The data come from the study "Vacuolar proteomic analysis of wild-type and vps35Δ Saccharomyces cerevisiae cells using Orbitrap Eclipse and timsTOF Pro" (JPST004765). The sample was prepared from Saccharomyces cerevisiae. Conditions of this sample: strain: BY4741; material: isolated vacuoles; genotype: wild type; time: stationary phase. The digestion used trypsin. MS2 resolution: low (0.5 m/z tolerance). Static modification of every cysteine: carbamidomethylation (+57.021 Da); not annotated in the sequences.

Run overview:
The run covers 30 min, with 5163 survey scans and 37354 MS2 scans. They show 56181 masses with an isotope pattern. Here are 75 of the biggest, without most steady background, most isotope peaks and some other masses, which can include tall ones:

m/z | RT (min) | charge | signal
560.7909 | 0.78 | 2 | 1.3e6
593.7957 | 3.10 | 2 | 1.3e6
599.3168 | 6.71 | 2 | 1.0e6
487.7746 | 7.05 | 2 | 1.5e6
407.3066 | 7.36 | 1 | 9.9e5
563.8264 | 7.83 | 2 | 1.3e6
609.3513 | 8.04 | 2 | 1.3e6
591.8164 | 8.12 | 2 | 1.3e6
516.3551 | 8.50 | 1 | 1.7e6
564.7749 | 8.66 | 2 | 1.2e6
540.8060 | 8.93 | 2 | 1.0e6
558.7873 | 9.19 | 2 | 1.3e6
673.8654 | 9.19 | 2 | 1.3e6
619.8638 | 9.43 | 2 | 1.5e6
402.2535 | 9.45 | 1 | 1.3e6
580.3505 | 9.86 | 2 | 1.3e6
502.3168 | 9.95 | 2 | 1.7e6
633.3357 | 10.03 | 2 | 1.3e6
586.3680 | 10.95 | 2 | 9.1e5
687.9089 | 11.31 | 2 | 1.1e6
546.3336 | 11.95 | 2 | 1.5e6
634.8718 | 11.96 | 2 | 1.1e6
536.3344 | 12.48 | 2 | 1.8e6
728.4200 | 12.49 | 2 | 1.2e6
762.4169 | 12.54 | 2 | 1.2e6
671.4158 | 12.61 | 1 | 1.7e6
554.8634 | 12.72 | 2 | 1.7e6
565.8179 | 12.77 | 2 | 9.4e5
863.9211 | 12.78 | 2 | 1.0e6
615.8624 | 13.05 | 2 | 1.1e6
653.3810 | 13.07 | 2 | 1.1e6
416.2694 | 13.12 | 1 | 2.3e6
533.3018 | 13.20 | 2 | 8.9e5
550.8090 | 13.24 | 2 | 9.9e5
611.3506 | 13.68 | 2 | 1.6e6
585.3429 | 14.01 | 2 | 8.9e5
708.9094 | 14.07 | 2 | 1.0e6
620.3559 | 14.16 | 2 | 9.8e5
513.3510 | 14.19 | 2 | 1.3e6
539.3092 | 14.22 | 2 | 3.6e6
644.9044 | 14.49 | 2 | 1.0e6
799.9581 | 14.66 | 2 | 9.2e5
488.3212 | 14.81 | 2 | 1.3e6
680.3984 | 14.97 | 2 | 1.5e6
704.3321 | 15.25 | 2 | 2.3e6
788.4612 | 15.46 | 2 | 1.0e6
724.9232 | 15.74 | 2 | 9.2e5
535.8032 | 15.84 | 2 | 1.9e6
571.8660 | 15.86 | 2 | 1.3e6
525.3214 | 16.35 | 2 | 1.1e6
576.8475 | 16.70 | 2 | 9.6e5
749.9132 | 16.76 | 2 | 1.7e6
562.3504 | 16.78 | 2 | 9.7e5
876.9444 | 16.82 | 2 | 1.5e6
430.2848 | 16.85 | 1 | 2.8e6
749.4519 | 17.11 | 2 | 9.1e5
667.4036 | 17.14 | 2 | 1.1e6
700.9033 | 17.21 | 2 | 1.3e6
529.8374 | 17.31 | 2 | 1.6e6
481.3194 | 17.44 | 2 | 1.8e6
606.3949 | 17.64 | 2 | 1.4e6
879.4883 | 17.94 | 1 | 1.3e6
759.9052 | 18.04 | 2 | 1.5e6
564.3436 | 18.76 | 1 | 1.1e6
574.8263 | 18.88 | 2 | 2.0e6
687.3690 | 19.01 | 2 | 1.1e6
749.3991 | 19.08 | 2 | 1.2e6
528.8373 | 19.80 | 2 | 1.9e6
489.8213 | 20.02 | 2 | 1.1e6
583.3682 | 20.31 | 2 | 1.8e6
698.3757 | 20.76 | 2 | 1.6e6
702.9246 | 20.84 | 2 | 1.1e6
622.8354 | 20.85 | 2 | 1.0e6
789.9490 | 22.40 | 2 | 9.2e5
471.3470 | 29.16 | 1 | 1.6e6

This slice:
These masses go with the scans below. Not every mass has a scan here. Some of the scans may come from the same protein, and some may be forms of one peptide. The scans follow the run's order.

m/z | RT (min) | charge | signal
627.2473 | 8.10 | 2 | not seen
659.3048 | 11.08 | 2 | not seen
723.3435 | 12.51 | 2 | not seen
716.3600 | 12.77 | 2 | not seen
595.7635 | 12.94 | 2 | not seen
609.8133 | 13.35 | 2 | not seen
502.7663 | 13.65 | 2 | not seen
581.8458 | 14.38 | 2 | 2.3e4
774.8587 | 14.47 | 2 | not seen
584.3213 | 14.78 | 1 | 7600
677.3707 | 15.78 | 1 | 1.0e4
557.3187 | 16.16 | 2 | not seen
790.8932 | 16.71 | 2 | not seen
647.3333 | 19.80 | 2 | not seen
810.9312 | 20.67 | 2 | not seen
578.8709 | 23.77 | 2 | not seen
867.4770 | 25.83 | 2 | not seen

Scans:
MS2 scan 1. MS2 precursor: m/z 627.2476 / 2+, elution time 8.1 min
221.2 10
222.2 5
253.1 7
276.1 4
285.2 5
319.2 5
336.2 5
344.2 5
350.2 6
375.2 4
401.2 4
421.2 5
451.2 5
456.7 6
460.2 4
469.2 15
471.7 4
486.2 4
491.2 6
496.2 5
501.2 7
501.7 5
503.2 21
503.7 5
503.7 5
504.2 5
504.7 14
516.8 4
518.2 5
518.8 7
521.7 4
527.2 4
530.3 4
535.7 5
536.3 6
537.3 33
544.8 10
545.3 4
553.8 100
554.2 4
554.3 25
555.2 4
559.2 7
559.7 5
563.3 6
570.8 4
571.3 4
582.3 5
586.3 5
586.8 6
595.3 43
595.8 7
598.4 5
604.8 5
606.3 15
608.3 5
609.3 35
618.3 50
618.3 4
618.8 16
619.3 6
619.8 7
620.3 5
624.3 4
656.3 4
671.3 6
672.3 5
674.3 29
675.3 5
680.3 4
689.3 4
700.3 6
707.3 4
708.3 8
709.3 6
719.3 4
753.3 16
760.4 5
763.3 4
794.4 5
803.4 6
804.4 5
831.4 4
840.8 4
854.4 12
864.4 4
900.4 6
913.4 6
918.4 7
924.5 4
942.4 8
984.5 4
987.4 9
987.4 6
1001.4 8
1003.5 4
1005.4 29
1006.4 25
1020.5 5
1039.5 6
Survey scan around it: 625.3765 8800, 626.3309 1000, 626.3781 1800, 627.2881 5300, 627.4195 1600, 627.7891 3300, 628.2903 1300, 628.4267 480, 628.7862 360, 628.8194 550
Sequences that fit:
- FTSDEHHFSM[Oxidation], 0.99
Source protein: CDP-diacylglycerol--serine O-phosphatidyltransferase (CHO1, P08456)
Marked peaks: 253.1 -> y2, 537.3 -> y4, 674.3 -> y5, 803.4 -> y6, 918.4 -> y7, 1005.4 -> y8, 503.2 -> y8^2+, 553.8 -> y9^2+, 336.2 -> b3, 451.2 -> b4, 854.4 -> b7, 1001.4 -> b8, 656.3 -> y5-H2O, 900.4 -> y7-H2O, 987.4 -> y8-H2O, 221.2 -> a2, 544.8 -> b9^2+ or y9-H2O^2+, 618.3 -> precursor-H2O^2+, 675.3 -> y5 iso1

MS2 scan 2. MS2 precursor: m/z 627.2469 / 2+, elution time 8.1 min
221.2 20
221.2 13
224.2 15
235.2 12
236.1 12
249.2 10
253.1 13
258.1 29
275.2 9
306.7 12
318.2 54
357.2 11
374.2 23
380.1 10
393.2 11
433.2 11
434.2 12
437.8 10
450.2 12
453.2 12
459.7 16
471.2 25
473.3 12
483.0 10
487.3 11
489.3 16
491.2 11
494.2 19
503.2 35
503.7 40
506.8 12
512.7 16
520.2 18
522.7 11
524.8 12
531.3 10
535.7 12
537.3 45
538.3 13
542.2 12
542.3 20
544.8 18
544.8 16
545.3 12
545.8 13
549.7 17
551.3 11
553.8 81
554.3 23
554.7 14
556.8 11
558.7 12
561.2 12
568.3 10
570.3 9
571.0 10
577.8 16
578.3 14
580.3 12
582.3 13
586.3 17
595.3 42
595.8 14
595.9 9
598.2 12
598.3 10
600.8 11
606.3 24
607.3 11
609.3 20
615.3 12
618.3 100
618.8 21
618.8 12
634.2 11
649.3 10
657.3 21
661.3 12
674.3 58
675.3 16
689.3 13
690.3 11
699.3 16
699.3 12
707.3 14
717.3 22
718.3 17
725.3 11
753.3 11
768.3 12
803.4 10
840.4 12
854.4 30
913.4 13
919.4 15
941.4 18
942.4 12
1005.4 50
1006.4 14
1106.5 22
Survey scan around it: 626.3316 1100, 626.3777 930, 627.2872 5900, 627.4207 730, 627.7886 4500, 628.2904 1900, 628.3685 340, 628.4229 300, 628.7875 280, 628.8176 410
Same precursor as scan 1 and at about the same time. The peaks in common include that scan's b7, y2, y4, y5, y6, y8, y8^2+ and y9^2+.
Sequences that fit:
- FTSDEHHFSM[Oxidation], 0.99
Source protein: CDP-diacylglycerol--serine O-phosphatidyltransferase (CHO1, P08456)
Marked peaks: 253.1 -> y2, 537.3 -> y4, 674.3 -> y5, 803.4 -> y6, 1005.4 -> y8, 503.2 -> y8^2+, 1106.5 -> y9, 553.8 -> y9^2+, 249.2 -> b2, 580.3 -> b5, 717.3 -> b6, 854.4 -> b7, 235.2 -> y2-H2O, 318.2 -> b3-H2O, 433.2 -> b4-H2O, 699.3 -> b6-H2O, 221.2 -> a2, 618.3 -> precursor-H2O^2+, 538.3 -> y4 iso1, 675.3 -> y5 iso1, 1006.4 -> y8 iso1

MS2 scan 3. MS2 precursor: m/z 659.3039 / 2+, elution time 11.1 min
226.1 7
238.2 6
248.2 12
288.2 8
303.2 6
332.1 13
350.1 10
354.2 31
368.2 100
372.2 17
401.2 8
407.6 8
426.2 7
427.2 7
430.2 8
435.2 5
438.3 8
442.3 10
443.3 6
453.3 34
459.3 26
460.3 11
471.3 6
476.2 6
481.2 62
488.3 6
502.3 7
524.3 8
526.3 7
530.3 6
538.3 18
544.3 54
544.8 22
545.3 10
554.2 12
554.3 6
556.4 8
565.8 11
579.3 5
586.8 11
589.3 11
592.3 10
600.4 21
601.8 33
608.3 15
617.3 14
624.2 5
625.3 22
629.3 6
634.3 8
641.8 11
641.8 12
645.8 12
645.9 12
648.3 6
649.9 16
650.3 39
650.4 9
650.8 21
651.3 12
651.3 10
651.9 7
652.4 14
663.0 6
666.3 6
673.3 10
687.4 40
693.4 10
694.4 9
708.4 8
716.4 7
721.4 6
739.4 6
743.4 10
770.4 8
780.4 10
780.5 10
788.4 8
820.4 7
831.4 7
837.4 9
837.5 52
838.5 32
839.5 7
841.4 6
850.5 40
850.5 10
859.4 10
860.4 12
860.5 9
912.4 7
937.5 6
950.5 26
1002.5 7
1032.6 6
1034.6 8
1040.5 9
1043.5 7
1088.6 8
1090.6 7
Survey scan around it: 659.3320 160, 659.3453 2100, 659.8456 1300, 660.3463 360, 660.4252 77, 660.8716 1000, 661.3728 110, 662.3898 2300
Sequences that fit:
- DDHLGSYAPNTK, 0.99
Source protein: Rho GDP-dissociation inhibitor (RDI1, Q12434)
Marked peaks: 248.2 -> y2, 459.3 -> y4, 530.3 -> y5, 693.4 -> y6, 780.4 -> y7, 837.5 -> y8, 950.5 -> y9, 544.3 -> y10^2+, 601.8 -> y11^2+, 368.2 -> b3, 481.2 -> b4, 538.3 -> b5, 625.3 -> b6, 788.4 -> b7, 859.4 -> b8, 442.3 -> y4-NH3, 820.4 -> y8-NH3, 350.1 -> b3-H2O, 770.4 -> b7-H2O, 841.4 -> b8-H2O, 453.3 -> a4, 831.4 -> a8, 650.3 -> precursor-H2O^2+, 460.3 -> y4 iso1, 838.5 -> y8 iso1

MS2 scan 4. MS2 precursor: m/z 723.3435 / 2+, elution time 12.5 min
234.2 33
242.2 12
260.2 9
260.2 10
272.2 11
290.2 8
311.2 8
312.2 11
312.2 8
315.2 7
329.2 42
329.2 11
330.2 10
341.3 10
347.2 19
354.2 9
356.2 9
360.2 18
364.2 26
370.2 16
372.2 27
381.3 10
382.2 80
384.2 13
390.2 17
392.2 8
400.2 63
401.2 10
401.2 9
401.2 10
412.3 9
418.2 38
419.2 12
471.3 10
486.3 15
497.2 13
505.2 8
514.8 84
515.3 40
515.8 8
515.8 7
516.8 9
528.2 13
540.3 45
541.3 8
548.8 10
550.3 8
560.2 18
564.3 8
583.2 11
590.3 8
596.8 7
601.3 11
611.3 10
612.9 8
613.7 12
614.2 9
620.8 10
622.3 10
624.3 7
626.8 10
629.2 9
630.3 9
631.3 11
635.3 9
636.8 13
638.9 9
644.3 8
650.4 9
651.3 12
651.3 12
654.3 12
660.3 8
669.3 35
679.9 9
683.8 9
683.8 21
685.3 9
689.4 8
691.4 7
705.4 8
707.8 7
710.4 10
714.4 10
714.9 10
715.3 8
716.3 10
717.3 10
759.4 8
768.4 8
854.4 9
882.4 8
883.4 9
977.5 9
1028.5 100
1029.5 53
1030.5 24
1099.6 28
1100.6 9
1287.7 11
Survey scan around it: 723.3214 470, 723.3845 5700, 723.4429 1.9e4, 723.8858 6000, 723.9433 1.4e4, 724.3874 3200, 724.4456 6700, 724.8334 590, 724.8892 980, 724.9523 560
Sequences that fit:
- SASTAPYVEEYTK, 0.99
Source protein: Serine/threonine-protein kinase TOR1 (TOR1, P35169)
Marked peaks: 540.3 -> y4, 669.3 -> y5, 768.4 -> y6, 1028.5 -> y8, 514.8 -> y8^2+, 1099.6 -> y9, 550.3 -> y9^2+, 1287.7 -> y11, 644.3 -> y11^2+, 679.9 -> y12^2+, 347.2 -> b4, 418.2 -> b5, 515.3 -> b6, 651.3 -> y5-H2O, 329.2 -> b4-H2O, 400.2 -> b5-H2O, 497.2 -> b6-H2O, 660.3 -> b7-H2O, 759.4 -> b8-H2O, 390.2 -> a5, 714.4 -> precursor-H2O^2+, 401.2 -> b5-H2O iso1, 419.2 -> b5 iso1, 1029.5 -> y8 iso1, 1100.6 -> y9 iso1

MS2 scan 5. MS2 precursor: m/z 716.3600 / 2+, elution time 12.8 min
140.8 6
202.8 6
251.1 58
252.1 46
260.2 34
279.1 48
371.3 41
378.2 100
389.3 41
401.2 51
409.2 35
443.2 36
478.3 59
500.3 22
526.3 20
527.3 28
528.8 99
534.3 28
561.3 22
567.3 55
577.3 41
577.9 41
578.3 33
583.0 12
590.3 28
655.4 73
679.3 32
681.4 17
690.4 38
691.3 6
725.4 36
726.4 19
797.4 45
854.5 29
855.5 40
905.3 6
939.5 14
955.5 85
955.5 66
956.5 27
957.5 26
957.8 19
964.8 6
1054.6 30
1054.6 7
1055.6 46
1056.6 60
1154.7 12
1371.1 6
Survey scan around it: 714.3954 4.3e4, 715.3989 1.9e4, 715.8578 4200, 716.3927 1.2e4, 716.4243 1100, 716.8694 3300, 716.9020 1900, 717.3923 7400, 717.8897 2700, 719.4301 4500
Sequences that fit:
- DYVVTEAQHELK, 0.99
Source protein: ABC transporter ATP-binding protein ARB1 (ARB1, P40024)
Marked peaks: 260.2 -> y2, 389.3 -> y3, 526.3 -> y4, 725.4 -> y6, 854.5 -> y7, 955.5 -> y8, 478.3 -> y8^2+, 1054.6 -> y9, 577.3 -> y10^2+, 279.1 -> b2, 378.2 -> b3, 371.3 -> y3-H2O, 561.3 -> b5-NH3, 1154.7 -> b10-H2O, 251.1 -> a2, 726.4 -> y6 iso1

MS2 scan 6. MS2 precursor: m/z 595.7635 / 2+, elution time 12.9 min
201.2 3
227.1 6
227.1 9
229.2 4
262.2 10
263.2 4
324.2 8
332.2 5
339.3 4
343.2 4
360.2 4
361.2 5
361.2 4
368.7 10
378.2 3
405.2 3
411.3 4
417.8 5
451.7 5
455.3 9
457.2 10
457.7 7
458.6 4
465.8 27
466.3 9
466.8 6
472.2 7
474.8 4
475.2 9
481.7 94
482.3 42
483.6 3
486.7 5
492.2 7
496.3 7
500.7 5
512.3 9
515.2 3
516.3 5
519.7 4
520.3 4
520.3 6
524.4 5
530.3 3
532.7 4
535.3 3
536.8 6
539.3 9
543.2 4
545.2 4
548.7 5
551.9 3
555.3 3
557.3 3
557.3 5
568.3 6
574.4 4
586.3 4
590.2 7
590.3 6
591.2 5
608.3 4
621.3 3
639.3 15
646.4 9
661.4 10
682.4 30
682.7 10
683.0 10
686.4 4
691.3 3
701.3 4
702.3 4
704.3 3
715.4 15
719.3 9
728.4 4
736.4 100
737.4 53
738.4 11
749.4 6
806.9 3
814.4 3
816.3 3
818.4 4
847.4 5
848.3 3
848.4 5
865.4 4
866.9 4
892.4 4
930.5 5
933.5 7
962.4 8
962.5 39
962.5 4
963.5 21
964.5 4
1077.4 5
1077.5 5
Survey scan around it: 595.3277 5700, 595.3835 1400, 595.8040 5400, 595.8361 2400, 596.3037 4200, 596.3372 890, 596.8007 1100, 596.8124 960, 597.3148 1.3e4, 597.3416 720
Sequences that fit:
- IDPEPFDDDK, 0.99
Source protein: FK506-binding protein 4 (FPR4, Q06205)
Marked peaks: 262.2 -> y2, 492.2 -> y4, 639.3 -> y5, 736.4 -> y6, 368.7 -> y6^2+, 865.4 -> y7, 962.5 -> y8, 481.7 -> y8^2+, 1077.5 -> y9, 539.3 -> y9^2+, 229.2 -> b2, 455.3 -> b4, 814.4 -> b7, 475.2 -> y4-NH3, 621.3 -> y5-H2O, 719.3 -> y6-NH3, 847.4 -> y7-H2O, 848.4 -> y7-NH3, 201.2 -> a2, 737.4 -> y6 iso1

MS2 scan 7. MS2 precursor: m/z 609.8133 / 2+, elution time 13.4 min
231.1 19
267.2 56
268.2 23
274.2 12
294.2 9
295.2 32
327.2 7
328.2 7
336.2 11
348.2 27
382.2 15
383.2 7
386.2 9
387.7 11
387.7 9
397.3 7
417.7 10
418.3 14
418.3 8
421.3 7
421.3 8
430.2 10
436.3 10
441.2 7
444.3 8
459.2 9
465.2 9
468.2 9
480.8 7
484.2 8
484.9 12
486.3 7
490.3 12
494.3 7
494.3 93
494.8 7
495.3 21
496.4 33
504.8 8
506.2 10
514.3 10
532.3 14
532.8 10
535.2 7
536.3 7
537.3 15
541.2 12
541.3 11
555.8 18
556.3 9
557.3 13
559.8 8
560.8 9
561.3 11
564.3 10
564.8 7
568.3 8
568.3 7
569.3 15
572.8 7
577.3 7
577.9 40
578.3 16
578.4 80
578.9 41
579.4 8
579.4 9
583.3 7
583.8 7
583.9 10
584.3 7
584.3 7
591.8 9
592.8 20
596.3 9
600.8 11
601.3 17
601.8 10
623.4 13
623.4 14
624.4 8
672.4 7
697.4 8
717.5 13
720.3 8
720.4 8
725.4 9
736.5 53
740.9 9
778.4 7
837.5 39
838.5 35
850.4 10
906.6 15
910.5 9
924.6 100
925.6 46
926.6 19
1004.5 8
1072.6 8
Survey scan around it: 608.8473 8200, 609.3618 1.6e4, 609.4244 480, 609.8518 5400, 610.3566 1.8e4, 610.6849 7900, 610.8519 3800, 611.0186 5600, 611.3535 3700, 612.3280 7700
Sequences that fit:
- M[Oxidation]FSTLEPLHK, 0.99
Source protein: Serine/threonine-protein kinase TOR1 (TOR1, P35169)
Marked peaks: 397.3 -> y3, 494.3 -> y4, 623.4 -> y5, 736.5 -> y6, 837.5 -> y7, 924.6 -> y8, 295.2 -> b2, 382.2 -> b3, 596.3 -> b5, 725.4 -> b6, 1072.6 -> b9, 906.6 -> y8-H2O, 465.2 -> b4-H2O, 578.4 -> b5-H2O, 267.2 -> a2, 568.3 -> a5, 697.4 -> a6, 600.8 -> precursor-H2O^2+, 925.6 -> y8 iso1

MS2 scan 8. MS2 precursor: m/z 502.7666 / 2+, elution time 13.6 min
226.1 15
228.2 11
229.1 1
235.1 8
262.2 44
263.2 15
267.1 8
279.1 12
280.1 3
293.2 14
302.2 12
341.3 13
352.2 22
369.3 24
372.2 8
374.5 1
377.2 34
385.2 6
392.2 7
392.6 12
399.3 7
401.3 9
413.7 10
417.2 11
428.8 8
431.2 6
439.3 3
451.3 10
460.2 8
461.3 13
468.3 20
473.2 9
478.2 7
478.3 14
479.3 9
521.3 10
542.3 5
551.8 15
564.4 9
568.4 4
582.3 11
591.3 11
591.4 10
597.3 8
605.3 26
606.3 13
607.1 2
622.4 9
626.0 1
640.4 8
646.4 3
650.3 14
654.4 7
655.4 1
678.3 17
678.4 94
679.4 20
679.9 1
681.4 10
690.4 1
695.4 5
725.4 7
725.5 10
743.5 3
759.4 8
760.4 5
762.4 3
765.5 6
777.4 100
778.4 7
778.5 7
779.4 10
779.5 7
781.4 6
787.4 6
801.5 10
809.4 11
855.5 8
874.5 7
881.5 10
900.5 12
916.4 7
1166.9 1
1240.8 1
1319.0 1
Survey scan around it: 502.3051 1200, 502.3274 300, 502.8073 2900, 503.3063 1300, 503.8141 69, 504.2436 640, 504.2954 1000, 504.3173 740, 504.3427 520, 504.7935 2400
Sequences that fit:
- NLVSLTDDK, 0.99
Source protein: Protein LST7 (LST7, P53237)
Marked peaks: 262.2 -> y2, 377.2 -> y3, 478.3 -> y4, 591.3 -> y5, 678.4 -> y6, 777.4 -> y7, 228.2 -> b2, 743.5 -> b7, 460.2 -> y4-H2O, 461.3 -> y4-NH3, 759.4 -> y7-H2O, 725.5 -> b7-H2O, 679.4 -> y6 iso1, 778.4 -> y7 iso1

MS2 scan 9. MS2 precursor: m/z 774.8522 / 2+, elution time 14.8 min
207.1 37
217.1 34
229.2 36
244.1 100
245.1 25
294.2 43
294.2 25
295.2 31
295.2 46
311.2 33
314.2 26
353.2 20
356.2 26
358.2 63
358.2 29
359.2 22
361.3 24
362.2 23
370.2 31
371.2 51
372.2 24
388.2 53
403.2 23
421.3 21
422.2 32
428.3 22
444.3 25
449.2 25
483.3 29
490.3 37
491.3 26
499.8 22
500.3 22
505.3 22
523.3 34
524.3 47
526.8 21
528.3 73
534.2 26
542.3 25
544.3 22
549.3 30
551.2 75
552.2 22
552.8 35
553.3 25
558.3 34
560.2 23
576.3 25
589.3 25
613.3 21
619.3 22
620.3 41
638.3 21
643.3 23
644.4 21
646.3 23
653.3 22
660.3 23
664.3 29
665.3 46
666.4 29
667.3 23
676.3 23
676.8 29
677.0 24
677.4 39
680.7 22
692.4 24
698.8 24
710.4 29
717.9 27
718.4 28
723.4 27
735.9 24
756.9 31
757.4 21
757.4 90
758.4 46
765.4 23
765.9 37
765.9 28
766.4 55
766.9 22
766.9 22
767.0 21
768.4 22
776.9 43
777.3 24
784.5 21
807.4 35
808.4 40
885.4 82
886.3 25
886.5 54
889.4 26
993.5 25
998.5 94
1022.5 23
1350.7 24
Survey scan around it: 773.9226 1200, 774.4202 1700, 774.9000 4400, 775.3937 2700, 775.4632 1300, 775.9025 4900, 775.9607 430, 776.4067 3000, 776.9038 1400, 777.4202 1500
Sequences that fit:
- NESGYLQNDAYFK, 0.99
Source protein: Signal peptidase complex subunit 2 (SPC2, Q04969)
Marked peaks: 294.2 -> y2, 528.3 -> y4, 643.3 -> y5, 757.4 -> y6, 885.4 -> y7, 998.5 -> y8, 499.8 -> y8^2+, 717.9 -> y12^2+, 244.1 -> b2, 388.2 -> b4, 551.2 -> b5, 664.3 -> b6, 370.2 -> b4-H2O, 371.2 -> b4-NH3, 534.2 -> b5-NH3, 646.3 -> b6-H2O, 889.4 -> b8-NH3, 523.3 -> a5, 993.5 -> a9, 765.9 -> precursor-H2O^2+, 552.2 -> b5 iso1, 758.4 -> y6 iso1, 886.3 -> y7 iso1

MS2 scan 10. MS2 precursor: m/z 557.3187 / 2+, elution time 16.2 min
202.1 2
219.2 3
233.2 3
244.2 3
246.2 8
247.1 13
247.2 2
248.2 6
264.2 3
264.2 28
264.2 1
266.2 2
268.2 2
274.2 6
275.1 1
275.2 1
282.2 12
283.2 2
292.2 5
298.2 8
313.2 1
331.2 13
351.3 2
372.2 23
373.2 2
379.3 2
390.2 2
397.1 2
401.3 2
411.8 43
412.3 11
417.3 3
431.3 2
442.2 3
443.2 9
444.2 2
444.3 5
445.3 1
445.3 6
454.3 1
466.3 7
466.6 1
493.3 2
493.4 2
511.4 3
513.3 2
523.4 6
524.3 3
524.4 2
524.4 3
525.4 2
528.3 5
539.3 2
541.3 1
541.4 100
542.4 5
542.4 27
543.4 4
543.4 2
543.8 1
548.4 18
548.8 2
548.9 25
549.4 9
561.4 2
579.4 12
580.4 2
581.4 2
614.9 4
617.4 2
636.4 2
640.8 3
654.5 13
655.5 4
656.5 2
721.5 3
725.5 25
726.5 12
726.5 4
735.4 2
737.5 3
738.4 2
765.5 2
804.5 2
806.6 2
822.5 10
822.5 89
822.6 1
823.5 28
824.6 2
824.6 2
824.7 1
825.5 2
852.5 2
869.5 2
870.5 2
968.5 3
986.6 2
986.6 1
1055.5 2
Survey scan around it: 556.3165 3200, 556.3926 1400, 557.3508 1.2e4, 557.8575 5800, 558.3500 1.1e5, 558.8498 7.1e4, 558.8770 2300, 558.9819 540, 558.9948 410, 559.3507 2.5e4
Sequences that fit:
- QYPAIPLSPK, 0.99
Source protein: Serine/threonine-protein kinase TOR1 (TOR1, P35169) (or a close relative)
Marked peaks: 244.2 -> y2, 331.2 -> y3, 444.3 -> y4, 541.4 -> y5, 654.5 -> y6, 725.5 -> y7, 822.5 -> y8, 411.8 -> y8^2+, 493.4 -> y9^2+, 292.2 -> b2, 523.4 -> y5-H2O, 636.4 -> y6-H2O, 804.5 -> y8-H2O, 274.2 -> b2-H2O, 372.2 -> b3-NH3, 442.2 -> b4-H2O, 443.2 -> b4-NH3, 765.5 -> b7-H2O, 264.2 -> a2, 548.4 -> precursor-H2O^2+, 373.2 -> b3-NH3 iso1, 445.3 -> y4 iso1, 542.4 -> y5 iso1, 655.5 -> y6 iso1, 726.5 -> y7 iso1

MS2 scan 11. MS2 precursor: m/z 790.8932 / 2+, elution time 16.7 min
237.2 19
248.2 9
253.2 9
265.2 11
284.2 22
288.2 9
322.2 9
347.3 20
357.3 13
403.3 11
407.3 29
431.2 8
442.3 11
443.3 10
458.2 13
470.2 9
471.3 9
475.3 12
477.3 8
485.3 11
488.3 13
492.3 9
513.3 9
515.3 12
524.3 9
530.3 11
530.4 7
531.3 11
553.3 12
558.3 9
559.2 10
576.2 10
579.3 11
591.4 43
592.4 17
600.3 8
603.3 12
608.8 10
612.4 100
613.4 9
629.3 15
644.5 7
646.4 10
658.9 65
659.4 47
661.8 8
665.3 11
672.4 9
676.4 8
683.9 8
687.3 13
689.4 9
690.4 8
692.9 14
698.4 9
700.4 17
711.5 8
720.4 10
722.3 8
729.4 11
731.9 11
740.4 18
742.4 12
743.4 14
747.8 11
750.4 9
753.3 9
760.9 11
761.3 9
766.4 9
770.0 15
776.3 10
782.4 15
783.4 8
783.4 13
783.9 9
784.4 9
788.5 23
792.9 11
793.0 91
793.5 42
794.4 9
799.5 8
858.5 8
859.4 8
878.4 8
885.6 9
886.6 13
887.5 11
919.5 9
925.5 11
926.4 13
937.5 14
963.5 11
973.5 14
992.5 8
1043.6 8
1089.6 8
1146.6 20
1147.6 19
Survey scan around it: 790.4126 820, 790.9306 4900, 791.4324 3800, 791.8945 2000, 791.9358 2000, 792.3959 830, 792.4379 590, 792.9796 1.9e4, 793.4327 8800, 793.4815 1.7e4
Sequences that fit:
- TYGLGDDAVNDIVTK, 0.99
Source protein: Coatomer subunit beta' (SEC27, P41811)
Marked peaks: 248.2 -> y2, 347.3 -> y3, 689.4 -> y6, 788.5 -> y7, 859.4 -> y8, 1089.6 -> y10, 1146.6 -> y11, 658.9 -> y13^2+, 740.4 -> y14^2+, 265.2 -> b2, 322.2 -> b3, 492.3 -> b5, 722.3 -> b7, 793.5 -> b8, 442.3 -> y4-H2O, 672.4 -> y6-NH3, 237.2 -> a2, 407.3 -> a4, 579.3 -> a6, 794.4 -> b8 iso1

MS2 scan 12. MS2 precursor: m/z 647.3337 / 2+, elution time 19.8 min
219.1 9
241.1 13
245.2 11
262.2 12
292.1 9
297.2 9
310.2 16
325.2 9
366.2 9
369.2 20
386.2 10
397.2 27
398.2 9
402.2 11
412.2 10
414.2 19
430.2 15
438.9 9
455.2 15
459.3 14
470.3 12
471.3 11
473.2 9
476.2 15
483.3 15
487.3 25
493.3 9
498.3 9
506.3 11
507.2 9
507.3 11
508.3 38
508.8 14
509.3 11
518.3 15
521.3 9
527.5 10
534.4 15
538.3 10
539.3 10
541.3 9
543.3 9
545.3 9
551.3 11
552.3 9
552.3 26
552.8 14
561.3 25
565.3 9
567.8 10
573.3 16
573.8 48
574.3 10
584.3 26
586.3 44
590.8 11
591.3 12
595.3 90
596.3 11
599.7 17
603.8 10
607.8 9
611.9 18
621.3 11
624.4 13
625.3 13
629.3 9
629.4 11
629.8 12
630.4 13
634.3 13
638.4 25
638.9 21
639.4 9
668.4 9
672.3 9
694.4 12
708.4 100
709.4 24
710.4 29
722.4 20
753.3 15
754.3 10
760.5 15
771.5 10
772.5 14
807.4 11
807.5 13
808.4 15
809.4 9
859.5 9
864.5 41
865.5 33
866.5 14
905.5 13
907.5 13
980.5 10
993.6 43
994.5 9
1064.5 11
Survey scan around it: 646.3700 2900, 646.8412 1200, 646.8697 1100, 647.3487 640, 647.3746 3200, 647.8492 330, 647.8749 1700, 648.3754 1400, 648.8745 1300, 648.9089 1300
Sequences that fit:
- ATQEGVISFWR, 0.99
Source protein: ADP,ATP carrier protein 2 (PET9, P18239)
Marked peaks: 508.3 -> y3, 595.3 -> y4, 708.4 -> y5, 807.5 -> y6, 864.5 -> y7, 993.6 -> y8, 430.2 -> b4, 487.3 -> b5, 586.3 -> b6, 412.2 -> b4-H2O, 470.3 -> b5-NH3, 402.2 -> a4, 638.4 -> precursor-H2O^2+, 596.3 -> y4 iso1, 709.4 -> y5 iso1, 994.5 -> y8 iso1

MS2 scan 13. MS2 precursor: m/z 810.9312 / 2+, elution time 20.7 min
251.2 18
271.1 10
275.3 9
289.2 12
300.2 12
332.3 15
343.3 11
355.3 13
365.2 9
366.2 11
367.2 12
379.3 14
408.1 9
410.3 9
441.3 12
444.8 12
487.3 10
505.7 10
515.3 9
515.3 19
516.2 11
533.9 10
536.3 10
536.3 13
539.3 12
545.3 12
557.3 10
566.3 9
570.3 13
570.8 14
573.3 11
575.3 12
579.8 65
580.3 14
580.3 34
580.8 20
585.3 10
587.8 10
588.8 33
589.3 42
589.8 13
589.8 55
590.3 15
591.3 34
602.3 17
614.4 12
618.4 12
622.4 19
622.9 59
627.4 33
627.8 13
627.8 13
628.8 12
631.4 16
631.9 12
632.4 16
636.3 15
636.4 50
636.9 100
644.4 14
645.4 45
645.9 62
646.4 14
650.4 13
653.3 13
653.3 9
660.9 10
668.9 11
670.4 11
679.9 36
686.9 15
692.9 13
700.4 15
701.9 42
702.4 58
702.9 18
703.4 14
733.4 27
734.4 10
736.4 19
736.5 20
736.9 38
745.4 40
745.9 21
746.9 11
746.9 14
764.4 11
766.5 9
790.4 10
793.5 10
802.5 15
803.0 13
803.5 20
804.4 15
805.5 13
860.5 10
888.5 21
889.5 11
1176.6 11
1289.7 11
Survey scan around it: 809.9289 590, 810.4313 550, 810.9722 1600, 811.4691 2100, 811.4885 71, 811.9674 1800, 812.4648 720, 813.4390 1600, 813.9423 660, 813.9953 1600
Sequences that fit:
- IHQPDPTVSNSLLSL, 0.99
Source protein: Serine/threonine-protein kinase TOR1 (TOR1, P35169)
Marked peaks: 332.3 -> y3, 733.4 -> y7, 251.2 -> b2, 379.3 -> b3, 591.3 -> b5, 888.5 -> b8, 1176.6 -> b11, 588.8 -> b11^2+, 1289.7 -> b12, 645.4 -> b12^2+, 701.9 -> b13^2+, 573.3 -> b5-H2O, 670.4 -> b6-H2O, 745.4 -> b14^2+ or y14-H2O^2+, 734.4 -> y7 iso1, 889.5 -> b8 iso1

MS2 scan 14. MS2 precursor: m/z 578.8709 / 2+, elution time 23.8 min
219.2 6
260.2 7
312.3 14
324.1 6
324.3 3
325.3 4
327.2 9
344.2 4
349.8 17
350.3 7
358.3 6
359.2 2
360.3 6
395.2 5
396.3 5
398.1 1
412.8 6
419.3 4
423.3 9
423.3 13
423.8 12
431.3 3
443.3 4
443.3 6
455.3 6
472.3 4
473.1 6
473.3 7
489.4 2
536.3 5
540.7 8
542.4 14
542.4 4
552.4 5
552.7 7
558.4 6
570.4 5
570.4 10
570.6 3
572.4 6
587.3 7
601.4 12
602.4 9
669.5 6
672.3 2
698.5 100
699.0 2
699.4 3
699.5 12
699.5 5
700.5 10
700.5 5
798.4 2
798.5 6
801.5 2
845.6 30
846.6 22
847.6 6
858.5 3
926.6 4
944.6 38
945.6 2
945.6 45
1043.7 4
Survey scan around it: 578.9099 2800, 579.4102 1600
Sequences that fit:
- LVVFPIIVEK, 0.99
Source protein: Protein SOP4 (SOP4, P39543)
Marked peaks: 601.4 -> y5, 698.5 -> y6, 349.8 -> y6^2+, 845.6 -> y7, 423.3 -> y7^2+, 944.6 -> y8, 1043.7 -> y9, 312.3 -> b3, 669.5 -> b6, 358.3 -> y3-NH3, 926.6 -> y8-H2O, 431.3 -> a4, 945.6 -> y8 iso1

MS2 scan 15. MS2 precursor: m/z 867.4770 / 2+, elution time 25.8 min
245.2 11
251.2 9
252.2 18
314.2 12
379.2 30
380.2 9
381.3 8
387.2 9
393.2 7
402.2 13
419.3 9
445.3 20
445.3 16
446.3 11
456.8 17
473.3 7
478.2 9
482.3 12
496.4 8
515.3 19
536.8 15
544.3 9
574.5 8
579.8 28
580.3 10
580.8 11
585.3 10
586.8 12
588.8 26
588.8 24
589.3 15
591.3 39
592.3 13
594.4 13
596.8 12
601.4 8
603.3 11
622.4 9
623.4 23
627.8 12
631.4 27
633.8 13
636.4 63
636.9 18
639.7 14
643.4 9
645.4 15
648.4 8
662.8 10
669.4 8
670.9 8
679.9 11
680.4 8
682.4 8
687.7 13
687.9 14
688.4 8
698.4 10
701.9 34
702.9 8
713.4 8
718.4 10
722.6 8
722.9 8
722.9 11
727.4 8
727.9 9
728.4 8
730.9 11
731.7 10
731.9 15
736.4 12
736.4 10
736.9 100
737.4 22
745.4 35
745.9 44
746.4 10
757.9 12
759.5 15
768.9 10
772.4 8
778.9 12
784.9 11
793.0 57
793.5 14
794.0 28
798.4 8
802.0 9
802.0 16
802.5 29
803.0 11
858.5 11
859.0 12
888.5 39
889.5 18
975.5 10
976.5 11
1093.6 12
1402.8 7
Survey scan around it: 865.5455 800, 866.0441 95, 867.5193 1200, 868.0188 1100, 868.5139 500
Relative to scan 13, the neutral mass is about 113.09 Da heavier. The peaks in common include that scan's b2, b3, b5, b8 and b13^2+. Moved by the same mass: scan 13's b12 to 1402.8 (b13 here), y3 to 445.3 (y4 here).
Sequences that fit:
- IHQPDPTVSNSLLSLL, 0.99
Source protein: Serine/threonine-protein kinase TOR1 (TOR1, P35169)
Marked peaks: 245.2 -> y2, 445.3 -> y4, 645.4 -> y6, 759.5 -> y7, 251.2 -> b2, 379.2 -> b3, 591.3 -> b5, 688.4 -> b6, 888.5 -> b8, 975.5 -> b9, 1402.8 -> b13, 701.9 -> b13^2+, 745.4 -> b14^2+, 314.2 -> y3-H2O, 574.5 -> b5-NH3, 772.4 -> b7-NH3, 636.4 -> b12-H2O^2+, 793.0 -> b15-H2O^2+, 858.5 -> precursor-H2O^2+, 380.2 -> b3 iso1, 592.3 -> b5 iso1, 889.5 -> b8 iso1

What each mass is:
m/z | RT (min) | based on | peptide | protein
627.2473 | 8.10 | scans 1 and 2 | FTSDEHHFSM[Oxidation] | CHO1
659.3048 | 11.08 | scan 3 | DDHLGSYAPNTK | RDI1
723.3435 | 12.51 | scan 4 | SASTAPYVEEYTK | TOR1
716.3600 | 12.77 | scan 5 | DYVVTEAQHELK | ARB1
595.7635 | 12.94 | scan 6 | IDPEPFDDDK | FPR4
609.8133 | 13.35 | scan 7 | M[Oxidation]FSTLEPLHK | TOR1
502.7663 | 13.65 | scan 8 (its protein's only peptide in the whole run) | NLVSLTDDK | LST7 (rests on one peptide)
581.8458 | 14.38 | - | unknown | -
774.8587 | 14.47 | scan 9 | NESGYLQNDAYFK | SPC2
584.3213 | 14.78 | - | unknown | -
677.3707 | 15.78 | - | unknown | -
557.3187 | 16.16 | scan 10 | QYPAIPLSPK | TOR1 (or a close relative)
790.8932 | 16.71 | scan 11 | TYGLGDDAVNDIVTK | SEC27
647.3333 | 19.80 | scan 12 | ATQEGVISFWR | PET9
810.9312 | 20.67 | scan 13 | IHQPDPTVSNSLLSL | TOR1
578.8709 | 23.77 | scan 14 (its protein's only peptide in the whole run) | LVVFPIIVEK | SOP4 (rests on one peptide)
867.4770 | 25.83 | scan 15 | IHQPDPTVSNSLLSLL | TOR1

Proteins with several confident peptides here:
- Scans 4, 7, 10, 13 and 15: 5 peptides of Serine/threonine-protein kinase TOR1 (TOR1, P35169). These scans cover residues 1694-1706, 1883-1898, 1984-1993 and 2161-2170 of its 2470 residues. 1 of the peptides could also come from a close relative.